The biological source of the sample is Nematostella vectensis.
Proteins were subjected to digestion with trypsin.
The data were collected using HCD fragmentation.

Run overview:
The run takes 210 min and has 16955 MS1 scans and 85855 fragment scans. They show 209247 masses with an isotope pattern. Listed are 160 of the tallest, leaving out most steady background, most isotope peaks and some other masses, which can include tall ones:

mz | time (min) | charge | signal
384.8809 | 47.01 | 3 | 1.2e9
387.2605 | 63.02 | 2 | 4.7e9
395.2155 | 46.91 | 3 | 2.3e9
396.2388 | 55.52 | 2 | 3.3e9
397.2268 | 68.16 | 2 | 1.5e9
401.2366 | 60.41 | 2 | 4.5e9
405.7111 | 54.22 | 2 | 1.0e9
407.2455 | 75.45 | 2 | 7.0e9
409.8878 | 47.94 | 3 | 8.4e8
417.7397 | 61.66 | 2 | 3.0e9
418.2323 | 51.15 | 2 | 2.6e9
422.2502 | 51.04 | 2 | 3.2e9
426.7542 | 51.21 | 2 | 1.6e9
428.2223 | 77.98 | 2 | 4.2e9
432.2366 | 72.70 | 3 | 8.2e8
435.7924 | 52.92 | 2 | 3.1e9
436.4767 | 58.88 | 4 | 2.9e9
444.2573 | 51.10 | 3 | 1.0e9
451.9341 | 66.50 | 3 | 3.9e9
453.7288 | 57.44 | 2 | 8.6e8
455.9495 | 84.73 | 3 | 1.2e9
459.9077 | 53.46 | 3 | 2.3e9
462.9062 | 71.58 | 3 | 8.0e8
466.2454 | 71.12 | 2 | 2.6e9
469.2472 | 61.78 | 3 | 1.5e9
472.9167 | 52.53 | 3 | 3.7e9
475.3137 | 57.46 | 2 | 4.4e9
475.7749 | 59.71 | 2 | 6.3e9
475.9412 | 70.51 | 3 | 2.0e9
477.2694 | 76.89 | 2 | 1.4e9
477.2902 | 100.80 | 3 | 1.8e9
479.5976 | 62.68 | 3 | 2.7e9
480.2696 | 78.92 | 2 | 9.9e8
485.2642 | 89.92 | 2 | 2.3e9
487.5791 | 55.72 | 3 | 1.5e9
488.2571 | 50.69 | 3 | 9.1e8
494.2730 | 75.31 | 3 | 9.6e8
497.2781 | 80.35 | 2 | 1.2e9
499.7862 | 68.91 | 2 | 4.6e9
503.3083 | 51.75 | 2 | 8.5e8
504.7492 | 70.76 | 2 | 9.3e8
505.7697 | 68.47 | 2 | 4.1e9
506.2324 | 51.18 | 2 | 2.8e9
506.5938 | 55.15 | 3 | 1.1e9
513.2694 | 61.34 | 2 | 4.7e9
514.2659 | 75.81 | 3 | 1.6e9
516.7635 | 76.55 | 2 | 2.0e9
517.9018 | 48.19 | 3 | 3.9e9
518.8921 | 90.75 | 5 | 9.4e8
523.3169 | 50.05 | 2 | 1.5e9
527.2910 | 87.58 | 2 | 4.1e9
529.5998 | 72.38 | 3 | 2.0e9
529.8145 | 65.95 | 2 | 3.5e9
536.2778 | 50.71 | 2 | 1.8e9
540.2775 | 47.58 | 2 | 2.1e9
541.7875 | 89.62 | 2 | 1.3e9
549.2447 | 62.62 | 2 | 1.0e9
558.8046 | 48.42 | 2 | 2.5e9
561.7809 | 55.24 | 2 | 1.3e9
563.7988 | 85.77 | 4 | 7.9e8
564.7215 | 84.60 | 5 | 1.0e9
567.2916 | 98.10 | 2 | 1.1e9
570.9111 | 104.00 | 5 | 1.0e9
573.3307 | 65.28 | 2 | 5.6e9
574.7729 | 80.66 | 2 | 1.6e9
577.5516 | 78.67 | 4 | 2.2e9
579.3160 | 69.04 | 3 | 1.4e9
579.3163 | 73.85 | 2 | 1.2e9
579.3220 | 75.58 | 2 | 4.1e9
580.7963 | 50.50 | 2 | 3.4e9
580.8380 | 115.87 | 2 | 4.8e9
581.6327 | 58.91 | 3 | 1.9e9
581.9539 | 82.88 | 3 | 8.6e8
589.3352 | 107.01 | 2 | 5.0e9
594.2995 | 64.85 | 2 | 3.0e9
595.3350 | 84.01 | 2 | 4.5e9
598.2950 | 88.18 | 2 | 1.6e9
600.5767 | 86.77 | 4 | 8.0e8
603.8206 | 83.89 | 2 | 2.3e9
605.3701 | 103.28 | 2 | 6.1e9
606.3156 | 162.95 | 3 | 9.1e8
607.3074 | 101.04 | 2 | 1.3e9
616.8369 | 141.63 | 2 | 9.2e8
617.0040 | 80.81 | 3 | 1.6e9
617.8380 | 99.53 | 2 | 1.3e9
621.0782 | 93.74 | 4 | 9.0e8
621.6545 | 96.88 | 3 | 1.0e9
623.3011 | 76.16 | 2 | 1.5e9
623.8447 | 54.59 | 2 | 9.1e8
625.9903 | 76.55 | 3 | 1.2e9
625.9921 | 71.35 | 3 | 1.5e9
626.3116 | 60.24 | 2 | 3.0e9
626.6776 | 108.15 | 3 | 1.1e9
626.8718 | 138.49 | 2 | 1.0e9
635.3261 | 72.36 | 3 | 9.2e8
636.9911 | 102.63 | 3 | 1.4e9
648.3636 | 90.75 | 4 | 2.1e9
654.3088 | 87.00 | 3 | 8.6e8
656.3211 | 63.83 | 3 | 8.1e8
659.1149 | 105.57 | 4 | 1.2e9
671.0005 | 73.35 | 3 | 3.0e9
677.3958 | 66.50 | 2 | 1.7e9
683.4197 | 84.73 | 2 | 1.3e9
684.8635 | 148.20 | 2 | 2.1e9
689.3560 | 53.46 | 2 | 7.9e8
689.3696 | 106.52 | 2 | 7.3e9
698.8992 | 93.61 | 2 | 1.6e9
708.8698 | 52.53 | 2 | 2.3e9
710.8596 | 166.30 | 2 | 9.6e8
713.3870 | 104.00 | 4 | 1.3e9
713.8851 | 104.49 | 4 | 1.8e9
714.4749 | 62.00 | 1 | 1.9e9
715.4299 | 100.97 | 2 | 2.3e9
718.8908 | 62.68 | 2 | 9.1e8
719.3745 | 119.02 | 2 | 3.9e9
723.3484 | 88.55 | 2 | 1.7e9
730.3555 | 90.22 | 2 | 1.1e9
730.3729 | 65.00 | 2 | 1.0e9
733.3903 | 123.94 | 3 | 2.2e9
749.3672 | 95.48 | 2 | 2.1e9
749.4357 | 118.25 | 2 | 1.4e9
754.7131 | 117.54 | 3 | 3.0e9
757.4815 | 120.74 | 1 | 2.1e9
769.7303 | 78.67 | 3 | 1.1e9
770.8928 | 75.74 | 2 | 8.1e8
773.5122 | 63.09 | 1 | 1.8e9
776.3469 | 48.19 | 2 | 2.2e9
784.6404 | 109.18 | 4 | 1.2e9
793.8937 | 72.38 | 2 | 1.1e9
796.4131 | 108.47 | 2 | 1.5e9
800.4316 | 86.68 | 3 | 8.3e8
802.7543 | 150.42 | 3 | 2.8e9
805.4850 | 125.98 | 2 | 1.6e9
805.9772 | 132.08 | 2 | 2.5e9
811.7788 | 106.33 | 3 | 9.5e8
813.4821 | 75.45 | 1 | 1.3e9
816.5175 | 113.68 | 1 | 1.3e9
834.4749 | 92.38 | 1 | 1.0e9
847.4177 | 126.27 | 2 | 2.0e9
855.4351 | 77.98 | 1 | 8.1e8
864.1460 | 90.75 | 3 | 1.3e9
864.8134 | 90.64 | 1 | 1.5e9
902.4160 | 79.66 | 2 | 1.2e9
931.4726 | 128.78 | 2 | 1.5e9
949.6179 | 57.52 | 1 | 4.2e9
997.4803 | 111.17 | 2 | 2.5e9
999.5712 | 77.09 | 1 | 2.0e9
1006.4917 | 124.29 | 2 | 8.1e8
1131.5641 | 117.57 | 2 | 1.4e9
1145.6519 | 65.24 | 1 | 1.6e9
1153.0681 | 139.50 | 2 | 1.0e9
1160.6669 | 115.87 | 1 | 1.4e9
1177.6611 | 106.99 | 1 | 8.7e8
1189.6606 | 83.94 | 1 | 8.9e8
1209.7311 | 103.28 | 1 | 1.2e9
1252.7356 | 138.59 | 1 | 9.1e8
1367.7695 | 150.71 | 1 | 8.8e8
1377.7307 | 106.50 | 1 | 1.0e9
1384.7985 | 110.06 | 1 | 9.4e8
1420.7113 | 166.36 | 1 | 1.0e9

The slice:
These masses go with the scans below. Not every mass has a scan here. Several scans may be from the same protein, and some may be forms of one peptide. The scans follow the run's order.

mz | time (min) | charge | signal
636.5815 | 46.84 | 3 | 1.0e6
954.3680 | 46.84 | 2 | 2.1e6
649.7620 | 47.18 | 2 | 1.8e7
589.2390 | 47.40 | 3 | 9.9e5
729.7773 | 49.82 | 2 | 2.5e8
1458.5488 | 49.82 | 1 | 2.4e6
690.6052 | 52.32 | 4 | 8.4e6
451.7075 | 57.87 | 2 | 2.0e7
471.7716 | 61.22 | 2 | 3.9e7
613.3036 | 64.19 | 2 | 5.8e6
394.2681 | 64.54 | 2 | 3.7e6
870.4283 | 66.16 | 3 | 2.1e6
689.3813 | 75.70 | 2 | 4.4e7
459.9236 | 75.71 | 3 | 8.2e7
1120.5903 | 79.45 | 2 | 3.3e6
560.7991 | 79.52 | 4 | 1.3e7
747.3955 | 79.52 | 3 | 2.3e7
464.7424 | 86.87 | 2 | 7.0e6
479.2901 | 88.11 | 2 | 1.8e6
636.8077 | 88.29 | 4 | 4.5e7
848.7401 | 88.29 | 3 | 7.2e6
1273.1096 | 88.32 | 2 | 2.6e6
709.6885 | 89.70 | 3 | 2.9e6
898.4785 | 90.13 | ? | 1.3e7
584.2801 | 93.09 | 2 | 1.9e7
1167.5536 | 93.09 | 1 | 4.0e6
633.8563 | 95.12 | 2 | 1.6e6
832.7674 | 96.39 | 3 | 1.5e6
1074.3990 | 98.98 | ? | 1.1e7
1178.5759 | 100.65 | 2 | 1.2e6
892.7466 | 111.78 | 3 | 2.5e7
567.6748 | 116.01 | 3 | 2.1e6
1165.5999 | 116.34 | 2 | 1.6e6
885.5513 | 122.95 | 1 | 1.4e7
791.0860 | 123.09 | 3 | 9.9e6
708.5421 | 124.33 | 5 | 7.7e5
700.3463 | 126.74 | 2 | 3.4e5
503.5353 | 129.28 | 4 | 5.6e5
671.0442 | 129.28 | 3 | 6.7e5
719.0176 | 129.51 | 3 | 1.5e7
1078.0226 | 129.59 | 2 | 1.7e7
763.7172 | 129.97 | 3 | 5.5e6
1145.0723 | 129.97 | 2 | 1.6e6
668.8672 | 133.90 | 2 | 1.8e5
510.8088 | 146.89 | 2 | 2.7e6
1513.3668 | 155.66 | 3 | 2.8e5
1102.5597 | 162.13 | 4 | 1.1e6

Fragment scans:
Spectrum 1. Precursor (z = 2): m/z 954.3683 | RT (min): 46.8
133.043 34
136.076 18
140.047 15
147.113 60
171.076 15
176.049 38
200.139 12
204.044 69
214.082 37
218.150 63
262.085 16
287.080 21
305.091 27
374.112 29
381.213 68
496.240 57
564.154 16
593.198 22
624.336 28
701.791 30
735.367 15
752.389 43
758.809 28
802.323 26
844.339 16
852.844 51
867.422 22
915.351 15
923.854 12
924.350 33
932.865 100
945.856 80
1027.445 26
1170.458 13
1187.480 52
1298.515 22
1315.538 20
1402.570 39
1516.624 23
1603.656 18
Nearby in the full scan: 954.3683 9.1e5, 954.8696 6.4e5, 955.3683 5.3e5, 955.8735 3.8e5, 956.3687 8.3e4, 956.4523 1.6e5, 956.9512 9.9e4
Rank 1: [+43.0058]-C[+57.0215]TSNSQC[+57.0215]C[+57.0215]DQKDYAK, probability 90%
Protein: Toxin NvePTx1 (v1g239401, A7RMN1)
Peaks accounted for:
mz,ion
945.856,precursor-NH3 2+
204.044,b1
381.213,y3
218.150,y2
147.113,y1
496.240,y4
1187.480,y9
852.844,y14 2+
752.389,y6
1402.570,y11
176.049,a1
133.043,C(cam) immonium
701.791,y11 2+
374.112,b3-H2O
624.336,y5
758.809,y12 2+
305.091,b2
802.323,y13 2+
1027.445,y8
1516.624,y12
867.422,y7
593.198,b5
1298.515,y10-NH3
287.080,b2-H2O
1315.538,y10
1603.656,y13
136.076,Y immonium
564.154,int(QC[+57.0215]C[+57.0215]D)
844.339,y14-NH3 2+
735.367,y6-NH3
1170.458,y9-NH3
200.139,y2-H2O

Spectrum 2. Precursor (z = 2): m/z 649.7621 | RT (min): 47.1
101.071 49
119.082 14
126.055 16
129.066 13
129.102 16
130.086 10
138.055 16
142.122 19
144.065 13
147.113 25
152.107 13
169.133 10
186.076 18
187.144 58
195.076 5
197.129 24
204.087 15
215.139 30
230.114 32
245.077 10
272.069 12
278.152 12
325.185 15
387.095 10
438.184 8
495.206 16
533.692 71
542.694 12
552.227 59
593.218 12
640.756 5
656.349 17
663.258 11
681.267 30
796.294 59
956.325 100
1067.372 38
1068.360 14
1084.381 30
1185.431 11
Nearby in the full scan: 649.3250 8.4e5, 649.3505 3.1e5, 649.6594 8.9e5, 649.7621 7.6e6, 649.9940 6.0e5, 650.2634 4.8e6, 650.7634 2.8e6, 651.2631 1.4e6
Rank 1: LTQC[+57.0215]DEGGC[+57.0215]MK, probability 99%
Protein: Toxin NvePTx1 (v1g239401, A7RMN1)
Peaks accounted for:
mz,ion
956.325,y8
533.692,y9-H2O 2+
552.227,y5
796.294,y7
187.144,a2
101.071,Q immonium
1067.372,y9-NH3
230.114,int(TQ)
681.267,y6
1084.381,y9
215.139,b2
147.113,y1
197.129,b2-H2O
129.102,y1-H2O
495.206,y4
325.185,b3-H2O
593.218,y10 2+
542.694,y9 2+
278.152,y2
663.258,y6-H2O
1185.431,y10
130.086,y1-NH3
245.077,int(DE)
438.184,y3
640.756,precursor-H2O 2+

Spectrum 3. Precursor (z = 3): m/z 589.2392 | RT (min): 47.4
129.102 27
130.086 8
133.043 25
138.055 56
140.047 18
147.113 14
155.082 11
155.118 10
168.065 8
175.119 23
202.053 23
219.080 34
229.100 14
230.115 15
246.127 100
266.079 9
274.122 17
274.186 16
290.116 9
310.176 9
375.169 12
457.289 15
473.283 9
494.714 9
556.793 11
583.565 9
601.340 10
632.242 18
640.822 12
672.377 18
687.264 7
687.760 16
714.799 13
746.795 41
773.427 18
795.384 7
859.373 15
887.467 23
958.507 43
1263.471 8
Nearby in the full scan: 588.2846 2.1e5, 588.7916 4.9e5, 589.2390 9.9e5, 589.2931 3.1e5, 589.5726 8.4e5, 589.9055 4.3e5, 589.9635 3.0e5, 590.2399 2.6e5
Rank 1: C[+57.0215]LTQC[+57.0215]DEGGC[+57.0215]M[+15.9949]KYK, probability 99%
Protein: Toxin NvePTx1 (v1g239401, A7RMN1)
Peaks accounted for:
mz,ion
246.127,a2
746.795,y12 2+
129.102,y1-H2O
133.043,a1
632.242,y10 2+
274.122,b2
687.760,y11-NH3 2+
230.115,int(TQ)
859.373,y7
147.113,y1
714.799,y12-CH4SO 2+
375.169,b3
310.176,y2
494.714,y8 2+
583.565,precursor-NH3 3+
130.086,y1-NH3
1263.471,y10
687.264,y11-H2O 2+
795.384,y7-CH4SO

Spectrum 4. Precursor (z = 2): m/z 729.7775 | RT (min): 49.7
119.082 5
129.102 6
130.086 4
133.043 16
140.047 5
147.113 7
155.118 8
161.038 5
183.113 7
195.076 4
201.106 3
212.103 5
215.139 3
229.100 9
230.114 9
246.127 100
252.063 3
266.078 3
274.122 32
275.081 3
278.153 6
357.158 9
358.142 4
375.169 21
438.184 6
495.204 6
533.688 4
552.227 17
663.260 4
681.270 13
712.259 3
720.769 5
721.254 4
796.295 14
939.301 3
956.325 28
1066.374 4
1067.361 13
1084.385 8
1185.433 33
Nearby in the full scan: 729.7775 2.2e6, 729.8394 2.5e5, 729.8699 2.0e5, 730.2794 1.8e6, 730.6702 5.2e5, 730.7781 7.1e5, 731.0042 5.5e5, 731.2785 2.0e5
Against scan 2, this peptide measures about 160.03 Da heavier. The peaks in common include that scan's y3, y4, y5, y6, y7, y8, y9 and y10. Moved by the same mass: scan 2's b2 to 375.169 (b3 here).
Rank 1: C[+57.0215]LTQC[+57.0215]DEGGC[+57.0215]MK, probability 99%
Protein: Toxin NvePTx1 (v1g239401, A7RMN1)
Peaks accounted for:
mz,ion
246.127,a2
1185.433,y10
274.122,b2
956.325,y8
375.169,b3
552.227,y5
133.043,a1
796.295,y7
1067.361,y9-NH3
681.270,y6
230.114,int(TQ)
357.158,b3-H2O
1084.385,y9
147.113,y1
278.153,y2
129.102,y1-H2O
495.204,y4
438.184,y3
212.103,int(TQ-H2O)
720.769,precursor-H2O 2+
1066.374,y9-H2O
130.086,y1-NH3
533.688,y9-H2O 2+
663.260,b5
275.081,int(GGC[+57.0215])
939.301,y8-NH3
215.139,int(LT)

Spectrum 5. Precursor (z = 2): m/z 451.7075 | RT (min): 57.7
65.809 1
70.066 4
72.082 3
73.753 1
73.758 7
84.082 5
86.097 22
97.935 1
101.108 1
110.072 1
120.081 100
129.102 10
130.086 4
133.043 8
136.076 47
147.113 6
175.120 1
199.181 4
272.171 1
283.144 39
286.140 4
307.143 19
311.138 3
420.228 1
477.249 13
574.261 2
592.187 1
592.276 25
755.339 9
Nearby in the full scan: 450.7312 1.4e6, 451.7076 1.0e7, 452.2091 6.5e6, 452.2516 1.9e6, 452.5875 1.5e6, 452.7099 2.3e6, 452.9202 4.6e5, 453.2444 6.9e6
Rank 1: FYDGLC[+57.0215]K, probability 99%
Protein: Nucleoside diphosphate kinase (NEMVEDRAFT_v1g169568, A7SE68)
Peaks accounted for:
mz,ion
120.081,F immonium
136.076,Y immonium
283.144,a2
592.276,y5
86.097,L/I immonium
307.143,y2
477.249,y4
129.102,y1-H2O
755.339,y6
133.043,C(cam) immonium
147.113,y1
84.082,K-NH3 immonium
286.140,int(DGL)
130.086,y1-NH3
311.138,b2
574.261,y5-H2O
420.228,y3
101.108,K immonium

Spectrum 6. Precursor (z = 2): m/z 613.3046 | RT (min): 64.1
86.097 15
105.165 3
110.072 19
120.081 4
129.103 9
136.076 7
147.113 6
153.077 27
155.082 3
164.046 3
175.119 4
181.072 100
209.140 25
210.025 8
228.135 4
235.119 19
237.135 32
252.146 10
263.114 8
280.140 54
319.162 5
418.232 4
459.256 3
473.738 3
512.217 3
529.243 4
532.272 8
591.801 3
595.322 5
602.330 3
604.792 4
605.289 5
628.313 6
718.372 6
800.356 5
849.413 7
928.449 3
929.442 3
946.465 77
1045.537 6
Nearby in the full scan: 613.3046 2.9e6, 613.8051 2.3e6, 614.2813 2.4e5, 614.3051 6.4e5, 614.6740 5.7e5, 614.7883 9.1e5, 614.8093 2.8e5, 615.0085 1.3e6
Rank 1: [+43.0058]-HVPMSVNVGDK, probability 85%
Protein: 10 kDa heat shock protein, mitochondrial (NEMVEDRAFT_v1g178050, A7RHS8)
Peaks accounted for:
mz,ion
181.072,b1
946.465,y9
280.140,b2
153.077,a1
110.072,H immonium
252.146,a2
129.103,y1-H2O
532.272,y5
849.413,y8
718.372,y7
628.313,int(PMSVNV)
1045.537,y10
147.113,y1
605.289,precursor-NH3 2+ isotope
319.162,y3
604.792,precursor-NH3 2+
418.232,y4
529.243,int(PMSVN)
473.738,y9 2+
929.442,y9-NH3
928.449,y9-H2O

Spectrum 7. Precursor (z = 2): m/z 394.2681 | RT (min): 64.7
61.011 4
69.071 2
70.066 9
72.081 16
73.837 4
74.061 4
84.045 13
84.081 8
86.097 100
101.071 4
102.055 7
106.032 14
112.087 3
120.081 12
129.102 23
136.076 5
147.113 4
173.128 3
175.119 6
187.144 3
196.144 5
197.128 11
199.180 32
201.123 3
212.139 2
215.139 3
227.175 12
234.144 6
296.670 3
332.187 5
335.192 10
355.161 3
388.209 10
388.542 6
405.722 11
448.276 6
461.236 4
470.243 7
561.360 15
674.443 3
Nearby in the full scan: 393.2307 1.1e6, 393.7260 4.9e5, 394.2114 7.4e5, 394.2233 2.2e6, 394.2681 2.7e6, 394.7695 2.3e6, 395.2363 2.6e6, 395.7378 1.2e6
Rank 1: LLIITSK, probability 99%
Protein: GMP synthase (glutamine-hydrolyzing) (NEMVEDRAFT_v1g191624, A7SNA7)
Peaks accounted for:
mz,ion
86.097,L/I immonium
199.180,a2
129.102,y1-H2O
561.360,y5
227.175,b2
197.128,int(IT-H2O)
335.192,y3
84.081,K-NH3 immonium
448.276,y4
234.144,y2
147.113,y1
74.061,T immonium
215.139,int(IT)
674.443,y6
187.144,int(IT-CO)

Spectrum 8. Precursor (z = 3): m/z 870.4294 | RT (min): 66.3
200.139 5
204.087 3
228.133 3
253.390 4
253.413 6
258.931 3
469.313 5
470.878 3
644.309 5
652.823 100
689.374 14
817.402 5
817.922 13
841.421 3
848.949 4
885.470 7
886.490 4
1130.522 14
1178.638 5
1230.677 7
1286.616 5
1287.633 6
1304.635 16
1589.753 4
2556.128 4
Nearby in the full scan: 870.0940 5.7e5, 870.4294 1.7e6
Rank 1: no peptide assigned

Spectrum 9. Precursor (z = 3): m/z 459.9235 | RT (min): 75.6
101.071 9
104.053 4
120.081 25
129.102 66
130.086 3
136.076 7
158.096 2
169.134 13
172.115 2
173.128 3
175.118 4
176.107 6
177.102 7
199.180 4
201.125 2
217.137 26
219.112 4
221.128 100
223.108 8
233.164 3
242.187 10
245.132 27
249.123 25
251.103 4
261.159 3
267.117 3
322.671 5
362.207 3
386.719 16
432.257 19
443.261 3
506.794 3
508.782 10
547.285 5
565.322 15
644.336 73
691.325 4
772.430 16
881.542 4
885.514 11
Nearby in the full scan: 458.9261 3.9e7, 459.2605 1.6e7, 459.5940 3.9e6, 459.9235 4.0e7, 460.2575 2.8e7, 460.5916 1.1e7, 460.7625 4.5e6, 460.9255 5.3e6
Rank 1: TFLMIKPDAVSR, probability 99%
Protein: Nucleoside diphosphate kinase (NEMVEDRAFT_v1g169568, A7SE68)
Peaks accounted for:
mz,ion
221.128,a2
644.336,y6
245.132,int(LM)
217.137,int(LM-CO)
120.081,F immonium
249.123,b2
432.257,y4
386.719,y7 2+
772.430,y7
565.322,y10 2+
885.514,y8
242.187,int(IK)
508.782,y9 2+
322.671,y6 2+
547.285,y5
175.118,y1
104.053,M immonium
233.164,int(FL-CO)
261.159,int(FL)
362.207,b3
443.261,y8 2+

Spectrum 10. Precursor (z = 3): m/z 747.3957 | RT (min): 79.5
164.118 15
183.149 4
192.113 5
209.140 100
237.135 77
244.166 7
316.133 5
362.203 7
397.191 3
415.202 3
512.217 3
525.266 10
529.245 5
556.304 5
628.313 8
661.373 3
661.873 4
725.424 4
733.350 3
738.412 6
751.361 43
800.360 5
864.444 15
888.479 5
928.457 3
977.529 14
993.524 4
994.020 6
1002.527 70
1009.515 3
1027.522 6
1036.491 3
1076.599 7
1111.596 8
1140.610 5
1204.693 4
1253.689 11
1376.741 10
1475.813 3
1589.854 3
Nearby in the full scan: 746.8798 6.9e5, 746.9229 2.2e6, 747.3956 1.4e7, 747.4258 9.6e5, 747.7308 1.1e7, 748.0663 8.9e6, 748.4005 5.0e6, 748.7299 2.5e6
Rank 1: HVPMSVNVGDKVLLPEYGGTK, probability 99%
Protein: 10 kDa heat shock protein, mitochondrial (NEMVEDRAFT_v1g178050, A7RHS8)
Peaks accounted for:
mz,ion
209.140,a2
237.135,b2
1002.527,y19 2+
751.361,y7
864.444,b8
977.529,y9
1376.741,b13
525.266,y5
628.313,int(PMSVNV)
1076.599,y10
362.203,y4
738.412,y14 2+
994.020,y19-NH3 2+
888.479,y17 2+
529.245,int(PMSVN)
316.133,int(PMS)
1204.693,y11
993.524,y19-H2O 2+
733.350,y7-H2O
1589.854,y15
415.202,int(VPMS)
1475.813,y14
1036.491,b10

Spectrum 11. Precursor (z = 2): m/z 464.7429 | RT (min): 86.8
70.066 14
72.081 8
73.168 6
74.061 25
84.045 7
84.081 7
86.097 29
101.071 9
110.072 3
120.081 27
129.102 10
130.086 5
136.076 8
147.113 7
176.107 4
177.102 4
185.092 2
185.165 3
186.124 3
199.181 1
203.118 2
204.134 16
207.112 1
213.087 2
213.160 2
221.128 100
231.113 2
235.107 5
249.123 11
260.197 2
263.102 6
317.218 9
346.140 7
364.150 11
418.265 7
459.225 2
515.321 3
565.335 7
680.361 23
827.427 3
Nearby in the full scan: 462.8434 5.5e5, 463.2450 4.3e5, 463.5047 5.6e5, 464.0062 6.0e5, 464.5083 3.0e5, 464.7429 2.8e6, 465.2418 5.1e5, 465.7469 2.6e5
Rank 1: TFDFTLGK, probability 99%
Protein: peptidylprolyl isomerase (NEMVEDRAFT_v1g236459, A7RLX5)
Peaks accounted for:
mz,ion
221.128,a2
86.097,L/I immonium
120.081,F immonium
74.061,a1
680.361,y6
204.134,y2
364.150,b3
249.123,b2
129.102,y1-H2O
317.218,y3
346.140,b3-H2O
565.335,y5
147.113,y1
84.081,K-NH3 immonium
418.265,y4
263.102,int(FD)
130.086,y1-NH3
235.107,int(FD-CO)
186.124,y2-H2O
827.427,y7
231.113,b2-H2O

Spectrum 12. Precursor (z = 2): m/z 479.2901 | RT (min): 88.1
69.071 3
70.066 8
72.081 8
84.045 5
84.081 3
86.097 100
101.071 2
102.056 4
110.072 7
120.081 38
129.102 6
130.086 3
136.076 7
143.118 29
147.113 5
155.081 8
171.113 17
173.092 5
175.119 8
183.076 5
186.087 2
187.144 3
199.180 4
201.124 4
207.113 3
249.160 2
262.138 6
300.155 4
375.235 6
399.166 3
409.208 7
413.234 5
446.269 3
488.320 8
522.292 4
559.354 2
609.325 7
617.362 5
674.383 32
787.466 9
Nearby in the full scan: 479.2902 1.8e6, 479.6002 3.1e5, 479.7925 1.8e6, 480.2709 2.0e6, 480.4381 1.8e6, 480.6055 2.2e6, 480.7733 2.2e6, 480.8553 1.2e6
Rank 1: GLIGEIISR, probability 99%
Protein: Nucleoside diphosphate kinase (NEMVEDRAFT_v1g169568, A7SE68)
Peaks accounted for:
mz,ion
86.097,L/I immonium
674.383,y6
143.118,a2
171.113,b2
787.466,y7
175.119,y1
488.320,y4
375.235,y3
617.362,y5
84.045,E-H2O immonium
300.155,int(IGE)
102.056,E immonium
201.124,int(IS)

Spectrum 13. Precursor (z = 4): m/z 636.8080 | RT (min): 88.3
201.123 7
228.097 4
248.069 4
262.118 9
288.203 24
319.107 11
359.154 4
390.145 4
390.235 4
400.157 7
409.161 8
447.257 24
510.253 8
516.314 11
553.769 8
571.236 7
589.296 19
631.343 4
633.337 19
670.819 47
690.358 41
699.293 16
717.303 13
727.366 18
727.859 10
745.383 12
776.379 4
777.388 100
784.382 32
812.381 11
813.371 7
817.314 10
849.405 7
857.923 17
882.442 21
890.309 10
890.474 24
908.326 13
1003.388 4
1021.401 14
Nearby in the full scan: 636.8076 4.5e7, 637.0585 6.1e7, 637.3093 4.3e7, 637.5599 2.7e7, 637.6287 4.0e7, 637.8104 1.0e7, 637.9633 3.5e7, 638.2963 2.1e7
Rank 1: QETTEQLFNIYASHHNDVEIR, probability 99%
Protein: Vitellogenin domain-containing protein (NEMVEDRAFT_v1g84136, A7RK90)
Peaks accounted for:
mz,ion
670.819,y11 2+
784.382,y13 2+
288.203,y2
882.442,y7
727.366,y12 2+
857.923,y14 2+
699.293,b6-H2O
717.303,b6
745.383,y6
812.381,b7-H2O
516.314,y4
262.118,int(FN)
553.769,y9 2+
510.253,y8 2+
849.405,y14-NH3 2+
571.236,b5-H2O
359.154,b3
631.343,y5

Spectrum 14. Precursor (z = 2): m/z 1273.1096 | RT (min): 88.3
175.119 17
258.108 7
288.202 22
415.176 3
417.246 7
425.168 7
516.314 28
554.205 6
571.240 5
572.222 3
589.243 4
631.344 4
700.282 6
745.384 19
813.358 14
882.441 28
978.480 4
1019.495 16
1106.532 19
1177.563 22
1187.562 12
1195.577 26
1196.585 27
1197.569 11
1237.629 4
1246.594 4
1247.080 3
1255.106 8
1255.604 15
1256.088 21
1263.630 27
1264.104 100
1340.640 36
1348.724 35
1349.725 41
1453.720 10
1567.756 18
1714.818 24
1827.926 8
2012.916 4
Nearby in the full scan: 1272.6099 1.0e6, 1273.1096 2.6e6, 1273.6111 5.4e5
Rank 1: QETTEQLFNIYASHHNDVEIR selected as M+1, probability 99%
Protein: Vitellogenin domain-containing protein (NEMVEDRAFT_v1g84136, A7RK90)
Peaks accounted for:
mz,ion
1264.104,precursor-NH3 2+
1340.640,y11
516.314,y4
882.441,y7
1714.818,y14
1177.563,y10
288.202,y2
1106.532,y9
745.384,y6
1567.756,y13
175.119,y1
1019.495,y8
813.358,b7-NH3
1187.562,b10-NH3
1453.720,y12
1827.926,y15
417.246,y3
258.108,b2
700.282,b6-NH3
571.240,b5-H2O
589.243,b5
631.344,y5
978.480,y16 2+
572.222,b5-NH3

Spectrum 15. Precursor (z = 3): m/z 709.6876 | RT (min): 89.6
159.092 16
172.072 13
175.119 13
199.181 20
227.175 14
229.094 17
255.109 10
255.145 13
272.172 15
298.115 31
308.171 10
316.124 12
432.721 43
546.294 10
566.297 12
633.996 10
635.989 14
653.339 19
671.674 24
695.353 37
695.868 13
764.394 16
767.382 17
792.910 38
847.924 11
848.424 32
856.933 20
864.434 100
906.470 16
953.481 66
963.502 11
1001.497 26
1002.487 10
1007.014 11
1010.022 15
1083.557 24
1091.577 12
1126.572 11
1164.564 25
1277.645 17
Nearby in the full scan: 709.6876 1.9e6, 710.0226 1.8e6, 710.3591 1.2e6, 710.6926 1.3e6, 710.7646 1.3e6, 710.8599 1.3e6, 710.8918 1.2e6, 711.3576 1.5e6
Rank 1: [+43.0058]-AGGSVQGHLIYHPNSFFPR, probability 85%
Protein: Vitellogenin domain-containing protein (NEMVEDRAFT_v1g84136, A7RK90)
Peaks accounted for:
mz,ion
864.434,y7
432.721,y7 2+
792.910,y13 2+
848.424,y14-NH3 2+
298.115,b4-H2O
1001.497,y8
1164.564,y9
671.674,y18 3+
199.181,int(LI-CO)
856.933,y14 2+
653.339,y5
229.094,b3
1277.645,y10
767.382,y6
906.470,y15 2+
764.394,y12 2+
272.172,y2
227.175,int(LI)
695.868,y11 2+
172.072,b2
255.145,y2-NH3
175.119,y1
316.124,b4
963.502,b10
1007.014,y18 2+
1126.572,b11
847.924,y14-H2O 2+
308.171,int(GHL)

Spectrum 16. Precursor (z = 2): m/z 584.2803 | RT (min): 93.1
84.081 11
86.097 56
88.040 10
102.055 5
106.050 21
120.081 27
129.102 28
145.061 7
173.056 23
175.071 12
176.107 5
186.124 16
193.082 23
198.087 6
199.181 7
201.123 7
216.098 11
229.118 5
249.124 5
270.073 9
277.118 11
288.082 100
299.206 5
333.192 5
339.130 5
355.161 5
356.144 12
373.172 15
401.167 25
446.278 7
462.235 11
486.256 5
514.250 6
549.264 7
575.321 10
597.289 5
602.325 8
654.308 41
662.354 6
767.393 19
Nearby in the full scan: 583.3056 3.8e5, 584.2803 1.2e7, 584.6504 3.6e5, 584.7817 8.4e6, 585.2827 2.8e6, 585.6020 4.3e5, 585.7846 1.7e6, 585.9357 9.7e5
Rank 1: DGDLLGKFESS, probability 99%
Protein: 10 kDa heat shock protein, mitochondrial (NEMVEDRAFT_v1g178050, A7RHS8)
Peaks accounted for:
mz,ion
288.082,b3
86.097,L/I immonium
654.308,y6
120.081,F immonium
401.167,b4
173.056,b2
193.082,y2
106.050,y1
767.393,y7
186.124,int(GK)
373.172,a4
175.071,y2-H2O
84.081,K-NH3 immonium
277.118,int(FE)
462.235,int(GKFE)
88.040,a1
270.073,b3-H2O
145.061,a2
446.278,int(LGKF)
201.123,int(DL-CO)
514.250,b5
229.118,int(DL)
299.206,int(LGK)
597.289,y5
333.192,int(GKF)
102.055,E immonium
249.124,int(FE-CO)
486.256,a5

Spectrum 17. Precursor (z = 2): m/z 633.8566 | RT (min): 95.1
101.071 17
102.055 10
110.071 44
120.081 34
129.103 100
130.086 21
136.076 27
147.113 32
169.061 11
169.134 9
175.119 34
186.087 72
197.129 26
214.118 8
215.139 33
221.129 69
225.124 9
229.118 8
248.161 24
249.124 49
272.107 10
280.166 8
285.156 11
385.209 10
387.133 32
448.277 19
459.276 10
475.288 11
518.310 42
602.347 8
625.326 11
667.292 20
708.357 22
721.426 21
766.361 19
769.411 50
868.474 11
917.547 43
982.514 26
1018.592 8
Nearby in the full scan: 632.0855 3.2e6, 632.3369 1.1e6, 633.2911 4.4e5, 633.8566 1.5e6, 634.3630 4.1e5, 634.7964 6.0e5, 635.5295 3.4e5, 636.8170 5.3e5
Rank 1: TFTPVFVGSALK, probability 90%
Protein: Elongation factor G, mitochondrial (v1g236547, A7RR04)
Peaks accounted for:
mz,ion
129.103,y1-H2O
221.129,a2
249.124,b2
917.547,y9
120.081,F immonium
147.113,y1
130.086,y1-NH3
721.426,y7
475.288,y5
459.276,y9 2+
1018.592,y10

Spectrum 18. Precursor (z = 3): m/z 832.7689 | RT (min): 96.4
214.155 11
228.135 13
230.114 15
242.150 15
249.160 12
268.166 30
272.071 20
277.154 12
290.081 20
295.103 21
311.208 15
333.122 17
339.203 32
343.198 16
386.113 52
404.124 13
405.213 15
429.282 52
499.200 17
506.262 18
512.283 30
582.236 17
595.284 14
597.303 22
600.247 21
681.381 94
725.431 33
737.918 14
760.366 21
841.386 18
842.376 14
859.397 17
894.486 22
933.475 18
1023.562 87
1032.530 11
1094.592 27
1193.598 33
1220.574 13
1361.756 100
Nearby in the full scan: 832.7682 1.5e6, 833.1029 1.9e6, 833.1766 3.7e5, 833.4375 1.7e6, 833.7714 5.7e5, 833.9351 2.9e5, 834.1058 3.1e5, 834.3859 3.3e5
Rank 1: EC[+57.0215]NLTQIYIPGLAPSNPAQPGKK, probability 90%
Protein: Uncharacterized protein (NEMVEDRAFT_v1g107943, A7S7M6)
Peaks accounted for:
mz,ion
1361.756,y14
681.381,y14 2+
1023.562,y10
386.113,b3-H2O
429.282,y4
725.431,y7
339.203,int(PGLA)
512.283,y10 2+
268.166,int(IPG)
1094.592,y11
600.247,b5-H2O
272.071,b2-H2O
290.081,b2
506.262,int(TQIY)
841.386,b7-H2O
859.397,b7
499.200,b4-H2O
343.198,int(LTQ)
405.213,int(QIY)
242.150,int(QI)
230.114,int(TQ)
737.918,y15 2+
595.284,int(PSNPAQ)
842.376,b7-NH3
228.135,int(NL)
404.124,b3
277.154,int(IY)
249.160,int(IY-CO)
214.155,int(QI-CO)

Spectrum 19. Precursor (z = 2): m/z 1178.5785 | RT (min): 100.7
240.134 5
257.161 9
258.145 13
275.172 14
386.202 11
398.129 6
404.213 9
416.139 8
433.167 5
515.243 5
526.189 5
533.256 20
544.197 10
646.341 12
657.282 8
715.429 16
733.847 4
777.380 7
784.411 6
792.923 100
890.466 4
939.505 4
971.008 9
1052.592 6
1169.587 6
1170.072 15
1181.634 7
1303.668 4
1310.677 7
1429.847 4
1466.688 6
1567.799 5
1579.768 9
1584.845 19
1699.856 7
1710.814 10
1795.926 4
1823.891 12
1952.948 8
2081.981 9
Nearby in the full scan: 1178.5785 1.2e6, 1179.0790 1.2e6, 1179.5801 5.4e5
Rank 1: [+42.0106]-SGNDQIDPALRQELMIEEQK, probability 99%
Protein: Mitochondrial import inner membrane translocase subunit (NEMVEDRAFT_v1g154974, A7RVQ3)
Peaks accounted for:
mz,ion
792.923,y13 2+
533.256,y4
1584.845,y13
1170.072,precursor-NH3 2+
275.172,y2
258.145,y2-NH3
1823.891,b16
646.341,y5
386.202,y3-H2O
1710.814,b15
544.197,b5
971.008,y16 2+
404.213,y3
2081.981,b18
257.161,y2-H2O
1579.768,b14
1952.948,b17
657.282,b6
416.139,b4
777.380,y6
1699.856,y14
398.129,b4-H2O
1466.688,b13
784.411,y13-NH3 2+
515.243,y4-H2O
1567.799,y13-NH3
526.189,b5-H2O
890.466,y7
733.847,b13 2+
1303.668,y10
1795.926,y15-NH3

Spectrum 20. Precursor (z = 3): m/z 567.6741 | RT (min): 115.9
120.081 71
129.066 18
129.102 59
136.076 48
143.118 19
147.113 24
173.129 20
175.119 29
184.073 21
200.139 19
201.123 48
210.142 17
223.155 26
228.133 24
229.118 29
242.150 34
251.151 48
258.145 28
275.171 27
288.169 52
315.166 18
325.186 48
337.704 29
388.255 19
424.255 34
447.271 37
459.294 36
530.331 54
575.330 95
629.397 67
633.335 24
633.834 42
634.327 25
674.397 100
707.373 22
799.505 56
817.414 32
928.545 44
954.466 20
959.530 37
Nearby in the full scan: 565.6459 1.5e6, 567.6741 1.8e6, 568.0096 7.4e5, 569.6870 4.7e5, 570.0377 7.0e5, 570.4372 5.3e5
Rank 1: HIPVQVVEGIVAAIQK, probability 99%
Protein: GMP synthase (glutamine-hydrolyzing) (NEMVEDRAFT_v1g191624, A7SNA7)
Peaks accounted for:
mz,ion
674.397,b6
575.330,b5
629.397,y6
129.102,y1-H2O
799.505,y8
530.331,y5
288.169,b5 2+
251.151,b2
325.186,int(PVQ)
201.123,int(VE-CO)
928.545,y9
959.530,b9
447.271,b4
459.294,y4
424.255,int(PVQV)
242.150,int(IQ)
337.704,b6 2+
229.118,int(VE)
258.145,y2-NH3
275.171,y2
223.155,a2
228.133,int(VQ)
147.113,y1
388.255,y3
200.139,int(VQ-CO)

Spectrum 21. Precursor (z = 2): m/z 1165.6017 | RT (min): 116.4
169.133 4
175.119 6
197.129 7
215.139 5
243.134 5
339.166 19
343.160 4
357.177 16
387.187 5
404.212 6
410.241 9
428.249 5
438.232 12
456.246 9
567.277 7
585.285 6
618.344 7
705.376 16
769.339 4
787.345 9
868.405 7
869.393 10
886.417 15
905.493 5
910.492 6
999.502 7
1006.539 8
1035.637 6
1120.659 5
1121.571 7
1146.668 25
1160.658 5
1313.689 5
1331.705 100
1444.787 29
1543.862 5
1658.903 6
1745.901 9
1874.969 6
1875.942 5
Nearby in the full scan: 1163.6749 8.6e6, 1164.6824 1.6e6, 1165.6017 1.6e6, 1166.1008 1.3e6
Rank 1: ELNVESDVLPLDTSISTIQEK, probability 99%
Protein: GMP synthase (glutamine-hydrolyzing) (NEMVEDRAFT_v1g191624, A7SNA7)
Peaks accounted for:
mz,ion
1331.705,y12
1444.787,y13
339.166,b3-H2O
357.177,b3
705.376,y6
886.417,b8
438.232,b4-H2O
869.393,b8-NH3
456.246,b4
1745.901,y16
787.345,b7
1006.539,y9
1121.571,y10
868.405,b8-H2O
567.277,b5-H2O
999.502,b9
618.344,y5
1874.969,y17
585.285,b5
1658.903,y15
404.212,y3
243.134,b2
387.187,y3-NH3
1313.689,y12-H2O
905.493,y8
215.139,a2
1543.862,y14
428.249,a4
769.339,b7-H2O
343.160,int(NVE)

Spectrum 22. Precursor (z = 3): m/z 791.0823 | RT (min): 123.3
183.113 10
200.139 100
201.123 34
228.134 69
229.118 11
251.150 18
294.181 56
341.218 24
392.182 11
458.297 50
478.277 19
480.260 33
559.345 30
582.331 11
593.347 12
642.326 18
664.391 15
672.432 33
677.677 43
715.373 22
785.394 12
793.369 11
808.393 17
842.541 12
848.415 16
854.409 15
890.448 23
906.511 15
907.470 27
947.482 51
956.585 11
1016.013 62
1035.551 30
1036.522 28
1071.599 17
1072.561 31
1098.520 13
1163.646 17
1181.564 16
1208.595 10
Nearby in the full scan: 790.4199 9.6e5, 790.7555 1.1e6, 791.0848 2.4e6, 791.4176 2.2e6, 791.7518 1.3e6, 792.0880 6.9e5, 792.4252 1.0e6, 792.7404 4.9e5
Rank 1: NIIHGSDAVETAKEEIALWFK, probability 99%
Protein: Nucleoside diphosphate kinase (NEMVEDRAFT_v1g169568, A7SE68)
Peaks accounted for:
mz,ion
200.139,a2
228.134,b2
1016.013,y18 2+
294.181,y2
947.482,y17 2+
677.677,y18 3+
201.123,int(VE-CO)
480.260,y3
1072.561,y19 2+
1035.551,y8
907.470,b9
341.218,b3
715.373,y19 3+
478.277,b4
251.150,int(IH)
808.393,b8
1163.646,y9
906.511,y7
593.347,y4
582.331,y9 2+
229.118,int(VE)
1208.595,b12

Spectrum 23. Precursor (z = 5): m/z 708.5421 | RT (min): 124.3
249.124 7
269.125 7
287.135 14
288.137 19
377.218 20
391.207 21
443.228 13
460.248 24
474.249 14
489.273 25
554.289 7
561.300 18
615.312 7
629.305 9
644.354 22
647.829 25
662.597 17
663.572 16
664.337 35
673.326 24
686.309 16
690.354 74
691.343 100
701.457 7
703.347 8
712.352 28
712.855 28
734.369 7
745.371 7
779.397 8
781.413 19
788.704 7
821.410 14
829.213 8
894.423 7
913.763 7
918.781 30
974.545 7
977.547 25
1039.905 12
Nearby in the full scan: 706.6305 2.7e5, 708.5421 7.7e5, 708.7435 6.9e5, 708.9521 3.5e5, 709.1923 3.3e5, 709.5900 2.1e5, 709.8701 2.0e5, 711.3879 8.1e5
Rank 1: TEVNNQVGSFVWSHLTNAMESTEPVHGLPMAR, probability 90%
Protein: Vitellogenin domain-containing protein (NEMVEDRAFT_v1g84136, A7RK90)
Peaks accounted for:
mz,ion
918.781,y25 3+
712.855,y13 2+ isotope
712.352,y13 2+
977.547,y9
489.273,y9 2+
647.829,y12 2+
644.354,y6
391.207,y7 2+
781.413,y7
686.309,b6
474.249,y4
287.135,int(TNA)
703.347,y13-H2O 2+
269.125,int(TNA-H2O)
788.704,y21 3+

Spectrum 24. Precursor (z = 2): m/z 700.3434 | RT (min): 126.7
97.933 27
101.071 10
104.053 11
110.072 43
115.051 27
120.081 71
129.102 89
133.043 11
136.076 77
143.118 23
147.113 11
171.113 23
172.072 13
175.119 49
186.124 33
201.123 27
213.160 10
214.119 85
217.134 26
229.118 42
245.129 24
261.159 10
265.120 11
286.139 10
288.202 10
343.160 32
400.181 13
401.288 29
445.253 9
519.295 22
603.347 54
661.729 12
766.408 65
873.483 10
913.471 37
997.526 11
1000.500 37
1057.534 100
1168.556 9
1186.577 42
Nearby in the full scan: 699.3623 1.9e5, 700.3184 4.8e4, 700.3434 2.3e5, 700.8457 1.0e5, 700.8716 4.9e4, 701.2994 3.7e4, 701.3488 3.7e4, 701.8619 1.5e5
Rank 1: [+43.0058]-AVEGSFYSDILR, probability 85%
Protein: Vitellogenin domain-containing protein (NEMVEDRAFT_v1g84136, A7RK90)
Peaks accounted for:
mz,ion
1057.534,y9
214.119,b2
136.076,Y immonium
120.081,F immonium
766.408,y6
603.347,y5
175.119,y1
229.118,int(VE)
1186.577,y10
913.471,y7
1000.500,y8
186.124,a2
343.160,b3
401.288,y3
201.123,int(VE-CO)
115.051,b1
400.181,b4
286.139,int(VEG)
288.202,y2
1168.556,y10-H2O

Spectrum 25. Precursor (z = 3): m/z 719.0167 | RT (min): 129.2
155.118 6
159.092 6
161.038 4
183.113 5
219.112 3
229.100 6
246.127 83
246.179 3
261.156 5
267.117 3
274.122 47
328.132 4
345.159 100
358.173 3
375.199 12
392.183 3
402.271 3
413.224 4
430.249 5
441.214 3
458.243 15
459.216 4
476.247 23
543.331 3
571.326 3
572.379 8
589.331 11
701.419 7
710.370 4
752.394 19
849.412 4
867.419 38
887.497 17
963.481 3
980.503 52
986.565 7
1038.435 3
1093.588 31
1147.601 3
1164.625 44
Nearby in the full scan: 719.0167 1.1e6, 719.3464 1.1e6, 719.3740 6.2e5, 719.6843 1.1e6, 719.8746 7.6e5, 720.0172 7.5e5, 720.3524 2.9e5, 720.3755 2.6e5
Rank 1: YMSQTPVC[+57.0215]AMVWEGLGVVK, probability 90%
Protein: Nucleoside diphosphate kinase (NEMVEDRAFT_v1g169568, A7SE68)
Peaks accounted for:
mz,ion
887.497,y8
572.379,y6
986.565,y9
701.419,y7
159.092,W immonium
246.179,y2
1038.435,b9
402.271,y4
267.117,a2

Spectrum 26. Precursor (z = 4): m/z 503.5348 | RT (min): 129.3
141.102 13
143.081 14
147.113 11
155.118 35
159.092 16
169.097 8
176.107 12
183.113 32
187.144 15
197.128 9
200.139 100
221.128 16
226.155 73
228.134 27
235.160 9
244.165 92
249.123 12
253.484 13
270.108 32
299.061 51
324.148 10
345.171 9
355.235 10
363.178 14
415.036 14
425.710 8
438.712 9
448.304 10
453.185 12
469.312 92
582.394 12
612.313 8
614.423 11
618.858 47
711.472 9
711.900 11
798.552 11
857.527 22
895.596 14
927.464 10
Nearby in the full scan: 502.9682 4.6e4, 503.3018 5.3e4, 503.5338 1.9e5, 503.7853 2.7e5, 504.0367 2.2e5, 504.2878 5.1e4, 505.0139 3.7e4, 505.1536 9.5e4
Rank 1: NLFTIWHEIFQLPKPK, probability 99%
Protein: AAA+ ATPase domain-containing protein (NEMVEDRAFT_v1g84034, A7RJV2)
Peaks accounted for:
mz,ion
200.139,a2
244.165,y2
469.312,y4
226.155,y2-H2O
618.858,y10 2+
228.134,b2
857.527,y7
221.128,int(FT-CO)
159.092,W immonium
582.394,y5
249.123,int(FT)
453.185,int(WHE)
711.900,y11 2+
147.113,y1
355.235,y3-NH3
324.148,int(WH)
235.160,y4 2+

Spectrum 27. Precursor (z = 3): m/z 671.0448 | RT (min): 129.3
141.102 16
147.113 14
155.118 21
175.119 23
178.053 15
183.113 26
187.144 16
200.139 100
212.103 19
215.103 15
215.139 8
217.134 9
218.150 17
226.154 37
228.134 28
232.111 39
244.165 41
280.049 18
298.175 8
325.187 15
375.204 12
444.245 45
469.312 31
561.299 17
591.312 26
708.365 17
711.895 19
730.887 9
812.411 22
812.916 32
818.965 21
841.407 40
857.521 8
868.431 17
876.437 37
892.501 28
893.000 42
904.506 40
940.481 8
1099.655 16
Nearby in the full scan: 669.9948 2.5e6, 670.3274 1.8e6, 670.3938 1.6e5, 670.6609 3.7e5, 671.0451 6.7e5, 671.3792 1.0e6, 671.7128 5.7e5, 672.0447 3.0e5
Same neutral mass as scan 26, at another charge and at about the same time. Recurring here: scan 26's b2, y1, y2, y4, y7 and y11 2+.
Rank 1: NLFTIWHEIFQLPKPK, probability 99%
Protein: AAA+ ATPase domain-containing protein (NEMVEDRAFT_v1g84034, A7RJV2)
Peaks accounted for:
mz,ion
200.139,a2
893.000,y14 2+ isotope
244.165,y2
226.154,y2-H2O
469.312,y4
892.501,y14 2+
228.134,b2
818.965,y13 2+
711.895,y11 2+
1099.655,y9
147.113,y1
375.204,b3
857.521,y7
Likely also present: VDELSMMTYVSYFPEAK (3+), giving b2 215.103, y2 218.150, y4 444.245, y5 591.312, y7 841.407, y8 940.481

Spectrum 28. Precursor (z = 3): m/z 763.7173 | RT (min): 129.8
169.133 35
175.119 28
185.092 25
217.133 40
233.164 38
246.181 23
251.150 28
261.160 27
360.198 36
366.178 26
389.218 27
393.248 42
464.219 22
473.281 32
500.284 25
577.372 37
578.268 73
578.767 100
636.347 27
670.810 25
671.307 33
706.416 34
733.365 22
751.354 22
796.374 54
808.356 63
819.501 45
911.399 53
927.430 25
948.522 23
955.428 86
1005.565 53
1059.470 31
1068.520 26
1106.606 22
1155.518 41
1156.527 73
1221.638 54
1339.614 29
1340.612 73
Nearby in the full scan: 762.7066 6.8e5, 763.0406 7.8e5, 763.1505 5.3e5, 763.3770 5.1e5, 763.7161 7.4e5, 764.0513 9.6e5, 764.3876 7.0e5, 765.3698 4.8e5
Rank 1: LHDVNGDGFLDTGELEALFVK, probability 99%
Protein: EF-hand domain-containing protein (NEMVEDRAFT_v1g98857, A7RZI2)
Peaks accounted for:
mz,ion
955.428,b9
808.356,b8
1221.638,y11
1005.565,y9
819.501,y7
393.248,y3
577.372,y5
706.416,y6
671.307,b13 2+
251.150,b2
366.178,b3
1068.520,b10
927.430,a9
246.181,y2
948.522,y8
1106.606,y10
Likely also present: FLQFASGPVPSPFDC[+57.0215]YLANR (3+), giving y1 175.119, b2 261.160, y3 360.198, b3 389.218, y4 473.281, y5 636.347, y6 796.374, y7 911.399, y9 1155.518, y11 1339.614

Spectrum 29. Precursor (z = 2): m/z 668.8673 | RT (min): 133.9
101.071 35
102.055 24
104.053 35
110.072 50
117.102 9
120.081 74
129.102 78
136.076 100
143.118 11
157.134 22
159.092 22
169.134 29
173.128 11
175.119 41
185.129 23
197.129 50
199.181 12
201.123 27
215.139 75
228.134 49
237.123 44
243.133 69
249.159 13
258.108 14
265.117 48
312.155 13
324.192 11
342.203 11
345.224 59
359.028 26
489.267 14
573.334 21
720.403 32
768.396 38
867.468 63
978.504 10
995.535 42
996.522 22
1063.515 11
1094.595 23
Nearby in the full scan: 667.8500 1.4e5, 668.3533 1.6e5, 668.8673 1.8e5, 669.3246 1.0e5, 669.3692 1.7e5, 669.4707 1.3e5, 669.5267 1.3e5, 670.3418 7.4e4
Rank 1: ELVQFFLDGLR, probability 99%
Protein: Myosin VIIa (NEMVEDRAFT_v1g122088, A7SKY6)
Peaks accounted for:
mz,ion
215.139,a2
120.081,F immonium
243.133,b2
867.468,y7
345.224,y3
228.134,int(VQ)
995.535,y8
175.119,y1
101.071,Q immonium
720.403,y6
102.055,a1
1094.595,y9
573.334,y5
489.267,y8-H2O 2+
324.192,b3-H2O
342.203,b3
978.504,y8-NH3

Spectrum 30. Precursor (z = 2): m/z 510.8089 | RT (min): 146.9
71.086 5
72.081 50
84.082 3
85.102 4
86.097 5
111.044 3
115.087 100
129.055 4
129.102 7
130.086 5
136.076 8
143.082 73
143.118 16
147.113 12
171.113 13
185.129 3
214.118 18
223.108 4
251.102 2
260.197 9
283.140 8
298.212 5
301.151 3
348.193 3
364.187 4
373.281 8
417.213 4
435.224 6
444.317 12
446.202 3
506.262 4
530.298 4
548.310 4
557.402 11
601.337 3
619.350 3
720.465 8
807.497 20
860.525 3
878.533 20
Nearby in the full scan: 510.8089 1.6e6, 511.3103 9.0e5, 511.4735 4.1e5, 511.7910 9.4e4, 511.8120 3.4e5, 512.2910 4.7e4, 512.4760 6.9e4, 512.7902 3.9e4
Rank 1: [+43.0058]-VASYLALLK, probability 85%
Protein: Vitellogenin domain-containing protein (NEMVEDRAFT_v1g84136, A7RK90)
Peaks accounted for:
mz,ion
115.087,a1
143.082,b1
72.081,V immonium
878.533,y8
807.497,y7
214.118,b2
444.317,y4
147.113,y1
557.402,y5
260.197,y2
283.140,b3-H2O
720.465,y6
136.076,Y immonium
373.281,y3
129.102,y1-H2O
435.224,int(ASYL)
86.097,L/I immonium
298.212,int(LAL)
130.086,y1-NH3
223.108,int(SY-CO)
364.187,int(SYL)
446.202,b4-H2O
348.193,int(YLA)
84.082,K-NH3 immonium
301.151,b3
860.525,y8-H2O
185.129,int(LA)
251.102,int(SY)

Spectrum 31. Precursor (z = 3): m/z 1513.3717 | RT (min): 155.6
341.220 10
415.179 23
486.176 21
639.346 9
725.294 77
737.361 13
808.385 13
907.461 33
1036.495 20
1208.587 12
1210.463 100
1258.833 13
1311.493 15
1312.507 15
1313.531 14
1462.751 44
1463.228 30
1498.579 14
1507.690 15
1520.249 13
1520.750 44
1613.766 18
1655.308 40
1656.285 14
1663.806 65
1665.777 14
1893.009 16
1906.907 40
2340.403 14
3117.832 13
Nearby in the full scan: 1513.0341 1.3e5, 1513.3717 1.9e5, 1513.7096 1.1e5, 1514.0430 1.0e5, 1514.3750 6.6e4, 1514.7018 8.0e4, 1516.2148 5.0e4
Rank 1: NIIHGSDAVETAKEEIALWFKDDELVDWTPC[+57.0215]NNPWMYE selected as M+2, probability 90%
Protein: Nucleoside diphosphate kinase (NEMVEDRAFT_v1g169568, A7SE68)
Peaks accounted for:
mz,ion
1210.463,y9
725.294,y5
1663.806,b29 2+
1520.750,b27 2+ isotope
1462.751,b26 2+
1655.308,b29-NH3 2+
907.461,b9
415.179,int(PWM)
486.176,int(PC[+57.0215]NN)
1036.495,b10
1312.507,y10 isotope
1311.493,y10
1520.249,b27 2+
808.385,b8
737.361,b7
1208.587,b12
341.220,b3

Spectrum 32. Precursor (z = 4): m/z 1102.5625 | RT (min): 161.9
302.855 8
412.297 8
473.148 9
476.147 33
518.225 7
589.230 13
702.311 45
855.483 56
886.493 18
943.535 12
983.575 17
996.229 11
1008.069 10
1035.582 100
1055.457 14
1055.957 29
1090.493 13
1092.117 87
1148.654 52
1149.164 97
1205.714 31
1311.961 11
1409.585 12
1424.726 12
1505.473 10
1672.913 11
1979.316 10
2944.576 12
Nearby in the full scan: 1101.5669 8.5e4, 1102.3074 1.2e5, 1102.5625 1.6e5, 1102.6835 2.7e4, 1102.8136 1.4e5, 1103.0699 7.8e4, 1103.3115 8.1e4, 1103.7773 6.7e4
Rank 1: ILC[+57.0215]GEEPYQENDFADTNIILGQIVDYAAAVVKPHSLFVR selected as M+2, probability 60%
Protein: GMP synthase (glutamine-hydrolyzing) (NEMVEDRAFT_v1g191624, A7SNA7), if the peptide is right
Peaks accounted for:
mz,ion
1035.582,y19 2+
1149.164,y21 2+ isotope
1092.117,y20 2+
855.483,y7
1148.654,y21 2+
702.311,b6
886.493,y16 2+
983.575,y8
1090.493,b9
1672.913,y15
518.225,int(EPYQ)

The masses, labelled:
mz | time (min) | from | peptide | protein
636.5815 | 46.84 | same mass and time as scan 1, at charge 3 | [+43.0058]-C[+57.0215]TSNSQC[+57.0215]C[+57.0215]DQKDYAK | v1g239401
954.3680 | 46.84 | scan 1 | [+43.0058]-C[+57.0215]TSNSQC[+57.0215]C[+57.0215]DQKDYAK | v1g239401
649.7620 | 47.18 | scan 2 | LTQC[+57.0215]DEGGC[+57.0215]MK | v1g239401
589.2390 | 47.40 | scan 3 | C[+57.0215]LTQC[+57.0215]DEGGC[+57.0215]M[+15.9949]KYK | v1g239401
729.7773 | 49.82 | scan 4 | C[+57.0215]LTQC[+57.0215]DEGGC[+57.0215]MK | v1g239401
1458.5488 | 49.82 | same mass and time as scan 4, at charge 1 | C[+57.0215]LTQC[+57.0215]DEGGC[+57.0215]MK | v1g239401
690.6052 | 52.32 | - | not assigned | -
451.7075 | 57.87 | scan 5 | FYDGLC[+57.0215]K | Nucleoside diphosphate kinase (A7SE68)
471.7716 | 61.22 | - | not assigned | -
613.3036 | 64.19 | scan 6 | [+43.0058]-HVPMSVNVGDK | 10 kDa heat shock protein, mitochondrial (A7RHS8)
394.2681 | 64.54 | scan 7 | LLIITSK | GMP synthase (glutamine-hydrolyzing) (A7SNA7)
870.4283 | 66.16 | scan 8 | not assigned | -
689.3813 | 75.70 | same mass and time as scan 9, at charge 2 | TFLMIKPDAVSR | Nucleoside diphosphate kinase (A7SE68)
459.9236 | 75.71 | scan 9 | TFLMIKPDAVSR | Nucleoside diphosphate kinase (A7SE68)
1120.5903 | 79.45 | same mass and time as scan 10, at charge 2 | HVPMSVNVGDKVLLPEYGGTK | 10 kDa heat shock protein, mitochondrial (A7RHS8)
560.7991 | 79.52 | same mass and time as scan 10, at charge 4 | HVPMSVNVGDKVLLPEYGGTK | 10 kDa heat shock protein, mitochondrial (A7RHS8)
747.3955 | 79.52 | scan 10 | HVPMSVNVGDKVLLPEYGGTK | 10 kDa heat shock protein, mitochondrial (A7RHS8)
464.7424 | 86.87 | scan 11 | TFDFTLGK | peptidylprolyl isomerase (A7RLX5)
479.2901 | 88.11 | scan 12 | GLIGEIISR | Nucleoside diphosphate kinase (A7SE68)
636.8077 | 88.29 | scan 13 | QETTEQLFNIYASHHNDVEIR | Vitellogenin domain-containing protein (A7RK90)
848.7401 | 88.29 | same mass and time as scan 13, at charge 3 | QETTEQLFNIYASHHNDVEIR | Vitellogenin domain-containing protein (A7RK90)
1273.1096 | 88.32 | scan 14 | QETTEQLFNIYASHHNDVEIR selected as M+1 | Vitellogenin domain-containing protein (A7RK90)
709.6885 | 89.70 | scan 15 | [+43.0058]-AGGSVQGHLIYHPNSFFPR | Vitellogenin domain-containing protein (A7RK90)
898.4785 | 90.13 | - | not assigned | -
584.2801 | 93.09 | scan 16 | DGDLLGKFESS | 10 kDa heat shock protein, mitochondrial (A7RHS8)
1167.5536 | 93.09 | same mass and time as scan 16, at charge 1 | DGDLLGKFESS | 10 kDa heat shock protein, mitochondrial (A7RHS8)
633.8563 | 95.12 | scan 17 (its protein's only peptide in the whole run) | TFTPVFVGSALK | v1g236547 (rests on one peptide)
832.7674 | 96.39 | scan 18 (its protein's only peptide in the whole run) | EC[+57.0215]NLTQIYIPGLAPSNPAQPGKK | Uncharacterized protein (A7S7M6) (rests on one peptide)
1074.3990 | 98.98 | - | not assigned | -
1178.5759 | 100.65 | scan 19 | [+42.0106]-SGNDQIDPALRQELMIEEQK | Mitochondrial import inner membrane translocase subunit (A7RVQ3)
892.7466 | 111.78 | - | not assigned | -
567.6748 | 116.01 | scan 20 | HIPVQVVEGIVAAIQK | GMP synthase (glutamine-hydrolyzing) (A7SNA7)
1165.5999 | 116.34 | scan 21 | ELNVESDVLPLDTSISTIQEK | GMP synthase (glutamine-hydrolyzing) (A7SNA7)
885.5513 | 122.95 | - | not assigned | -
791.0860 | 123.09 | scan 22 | NIIHGSDAVETAKEEIALWFK | Nucleoside diphosphate kinase (A7SE68)
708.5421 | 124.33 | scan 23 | TEVNNQVGSFVWSHLTNAMESTEPVHGLPMAR | Vitellogenin domain-containing protein (A7RK90)
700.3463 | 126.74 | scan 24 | [+43.0058]-AVEGSFYSDILR | Vitellogenin domain-containing protein (A7RK90)
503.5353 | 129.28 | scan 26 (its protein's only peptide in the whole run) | NLFTIWHEIFQLPKPK | AAA+ ATPase domain-containing protein (A7RJV2) (rests on one peptide)
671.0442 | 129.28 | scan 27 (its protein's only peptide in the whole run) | NLFTIWHEIFQLPKPK | AAA+ ATPase domain-containing protein (A7RJV2) (rests on one peptide)
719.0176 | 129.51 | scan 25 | YMSQTPVC[+57.0215]AMVWEGLGVVK | Nucleoside diphosphate kinase (A7SE68)
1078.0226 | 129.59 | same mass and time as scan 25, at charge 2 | YMSQTPVC[+57.0215]AMVWEGLGVVK | Nucleoside diphosphate kinase (A7SE68)
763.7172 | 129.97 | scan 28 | LHDVNGDGFLDTGELEALFVK | EF-hand domain-containing protein (A7RZI2)
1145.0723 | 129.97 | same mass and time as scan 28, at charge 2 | LHDVNGDGFLDTGELEALFVK | EF-hand domain-containing protein (A7RZI2)
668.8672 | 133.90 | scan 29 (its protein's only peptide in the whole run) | ELVQFFLDGLR | Myosin VIIa (A7SKY6) (rests on one peptide)
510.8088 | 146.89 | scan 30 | [+43.0058]-VASYLALLK | Vitellogenin domain-containing protein (A7RK90)
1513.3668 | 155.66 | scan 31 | NIIHGSDAVETAKEEIALWFKDDELVDWTPC[+57.0215]NNPWMYE selected as M+2 | Nucleoside diphosphate kinase (A7SE68)
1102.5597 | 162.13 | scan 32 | ILC[+57.0215]GEEPYQENDFADTNIILGQIVDYAAAVVKPHSLFVR selected as M+2 (uncertain) | GMP synthase (glutamine-hydrolyzing) (A7SNA7), if the peptide is right

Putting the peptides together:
- Scans 1, 2, 3 and 4: 4 peptides of Toxin NvePTx1 (v1g239401, A7RMN1). These scans cover residues 42-56 and 61-74 of its 84 residues.
- Scans 5, 9, 12, 22, 25 and 31: 6 peptides of Nucleoside diphosphate kinase (NEMVEDRAFT_v1g169568, A7SE68). These scans cover residues 7-27, 60-85 and 115-152 of its 152 residues.
- Scans 6, 10 and 16: 3 peptides of 10 kDa heat shock protein, mitochondrial (NEMVEDRAFT_v1g178050, A7RHS8). These scans cover residues 59-79 and 92-102 of its 102 residues.
- Scans 7, 20 and 21: 3 peptides of GMP synthase (glutamine-hydrolyzing) (NEMVEDRAFT_v1g191624, A7SNA7). These scans cover residues 55-75, 506-512 and 664-679 of its 701 residues. Scan 32 may belong here too.
- Scans 13, 14, 15, 23, 24 and 30: 5 peptides of Vitellogenin domain-containing protein (NEMVEDRAFT_v1g84136, A7RK90). These scans cover residues 28-57, 73-104 and 128-158 of its 168 residues.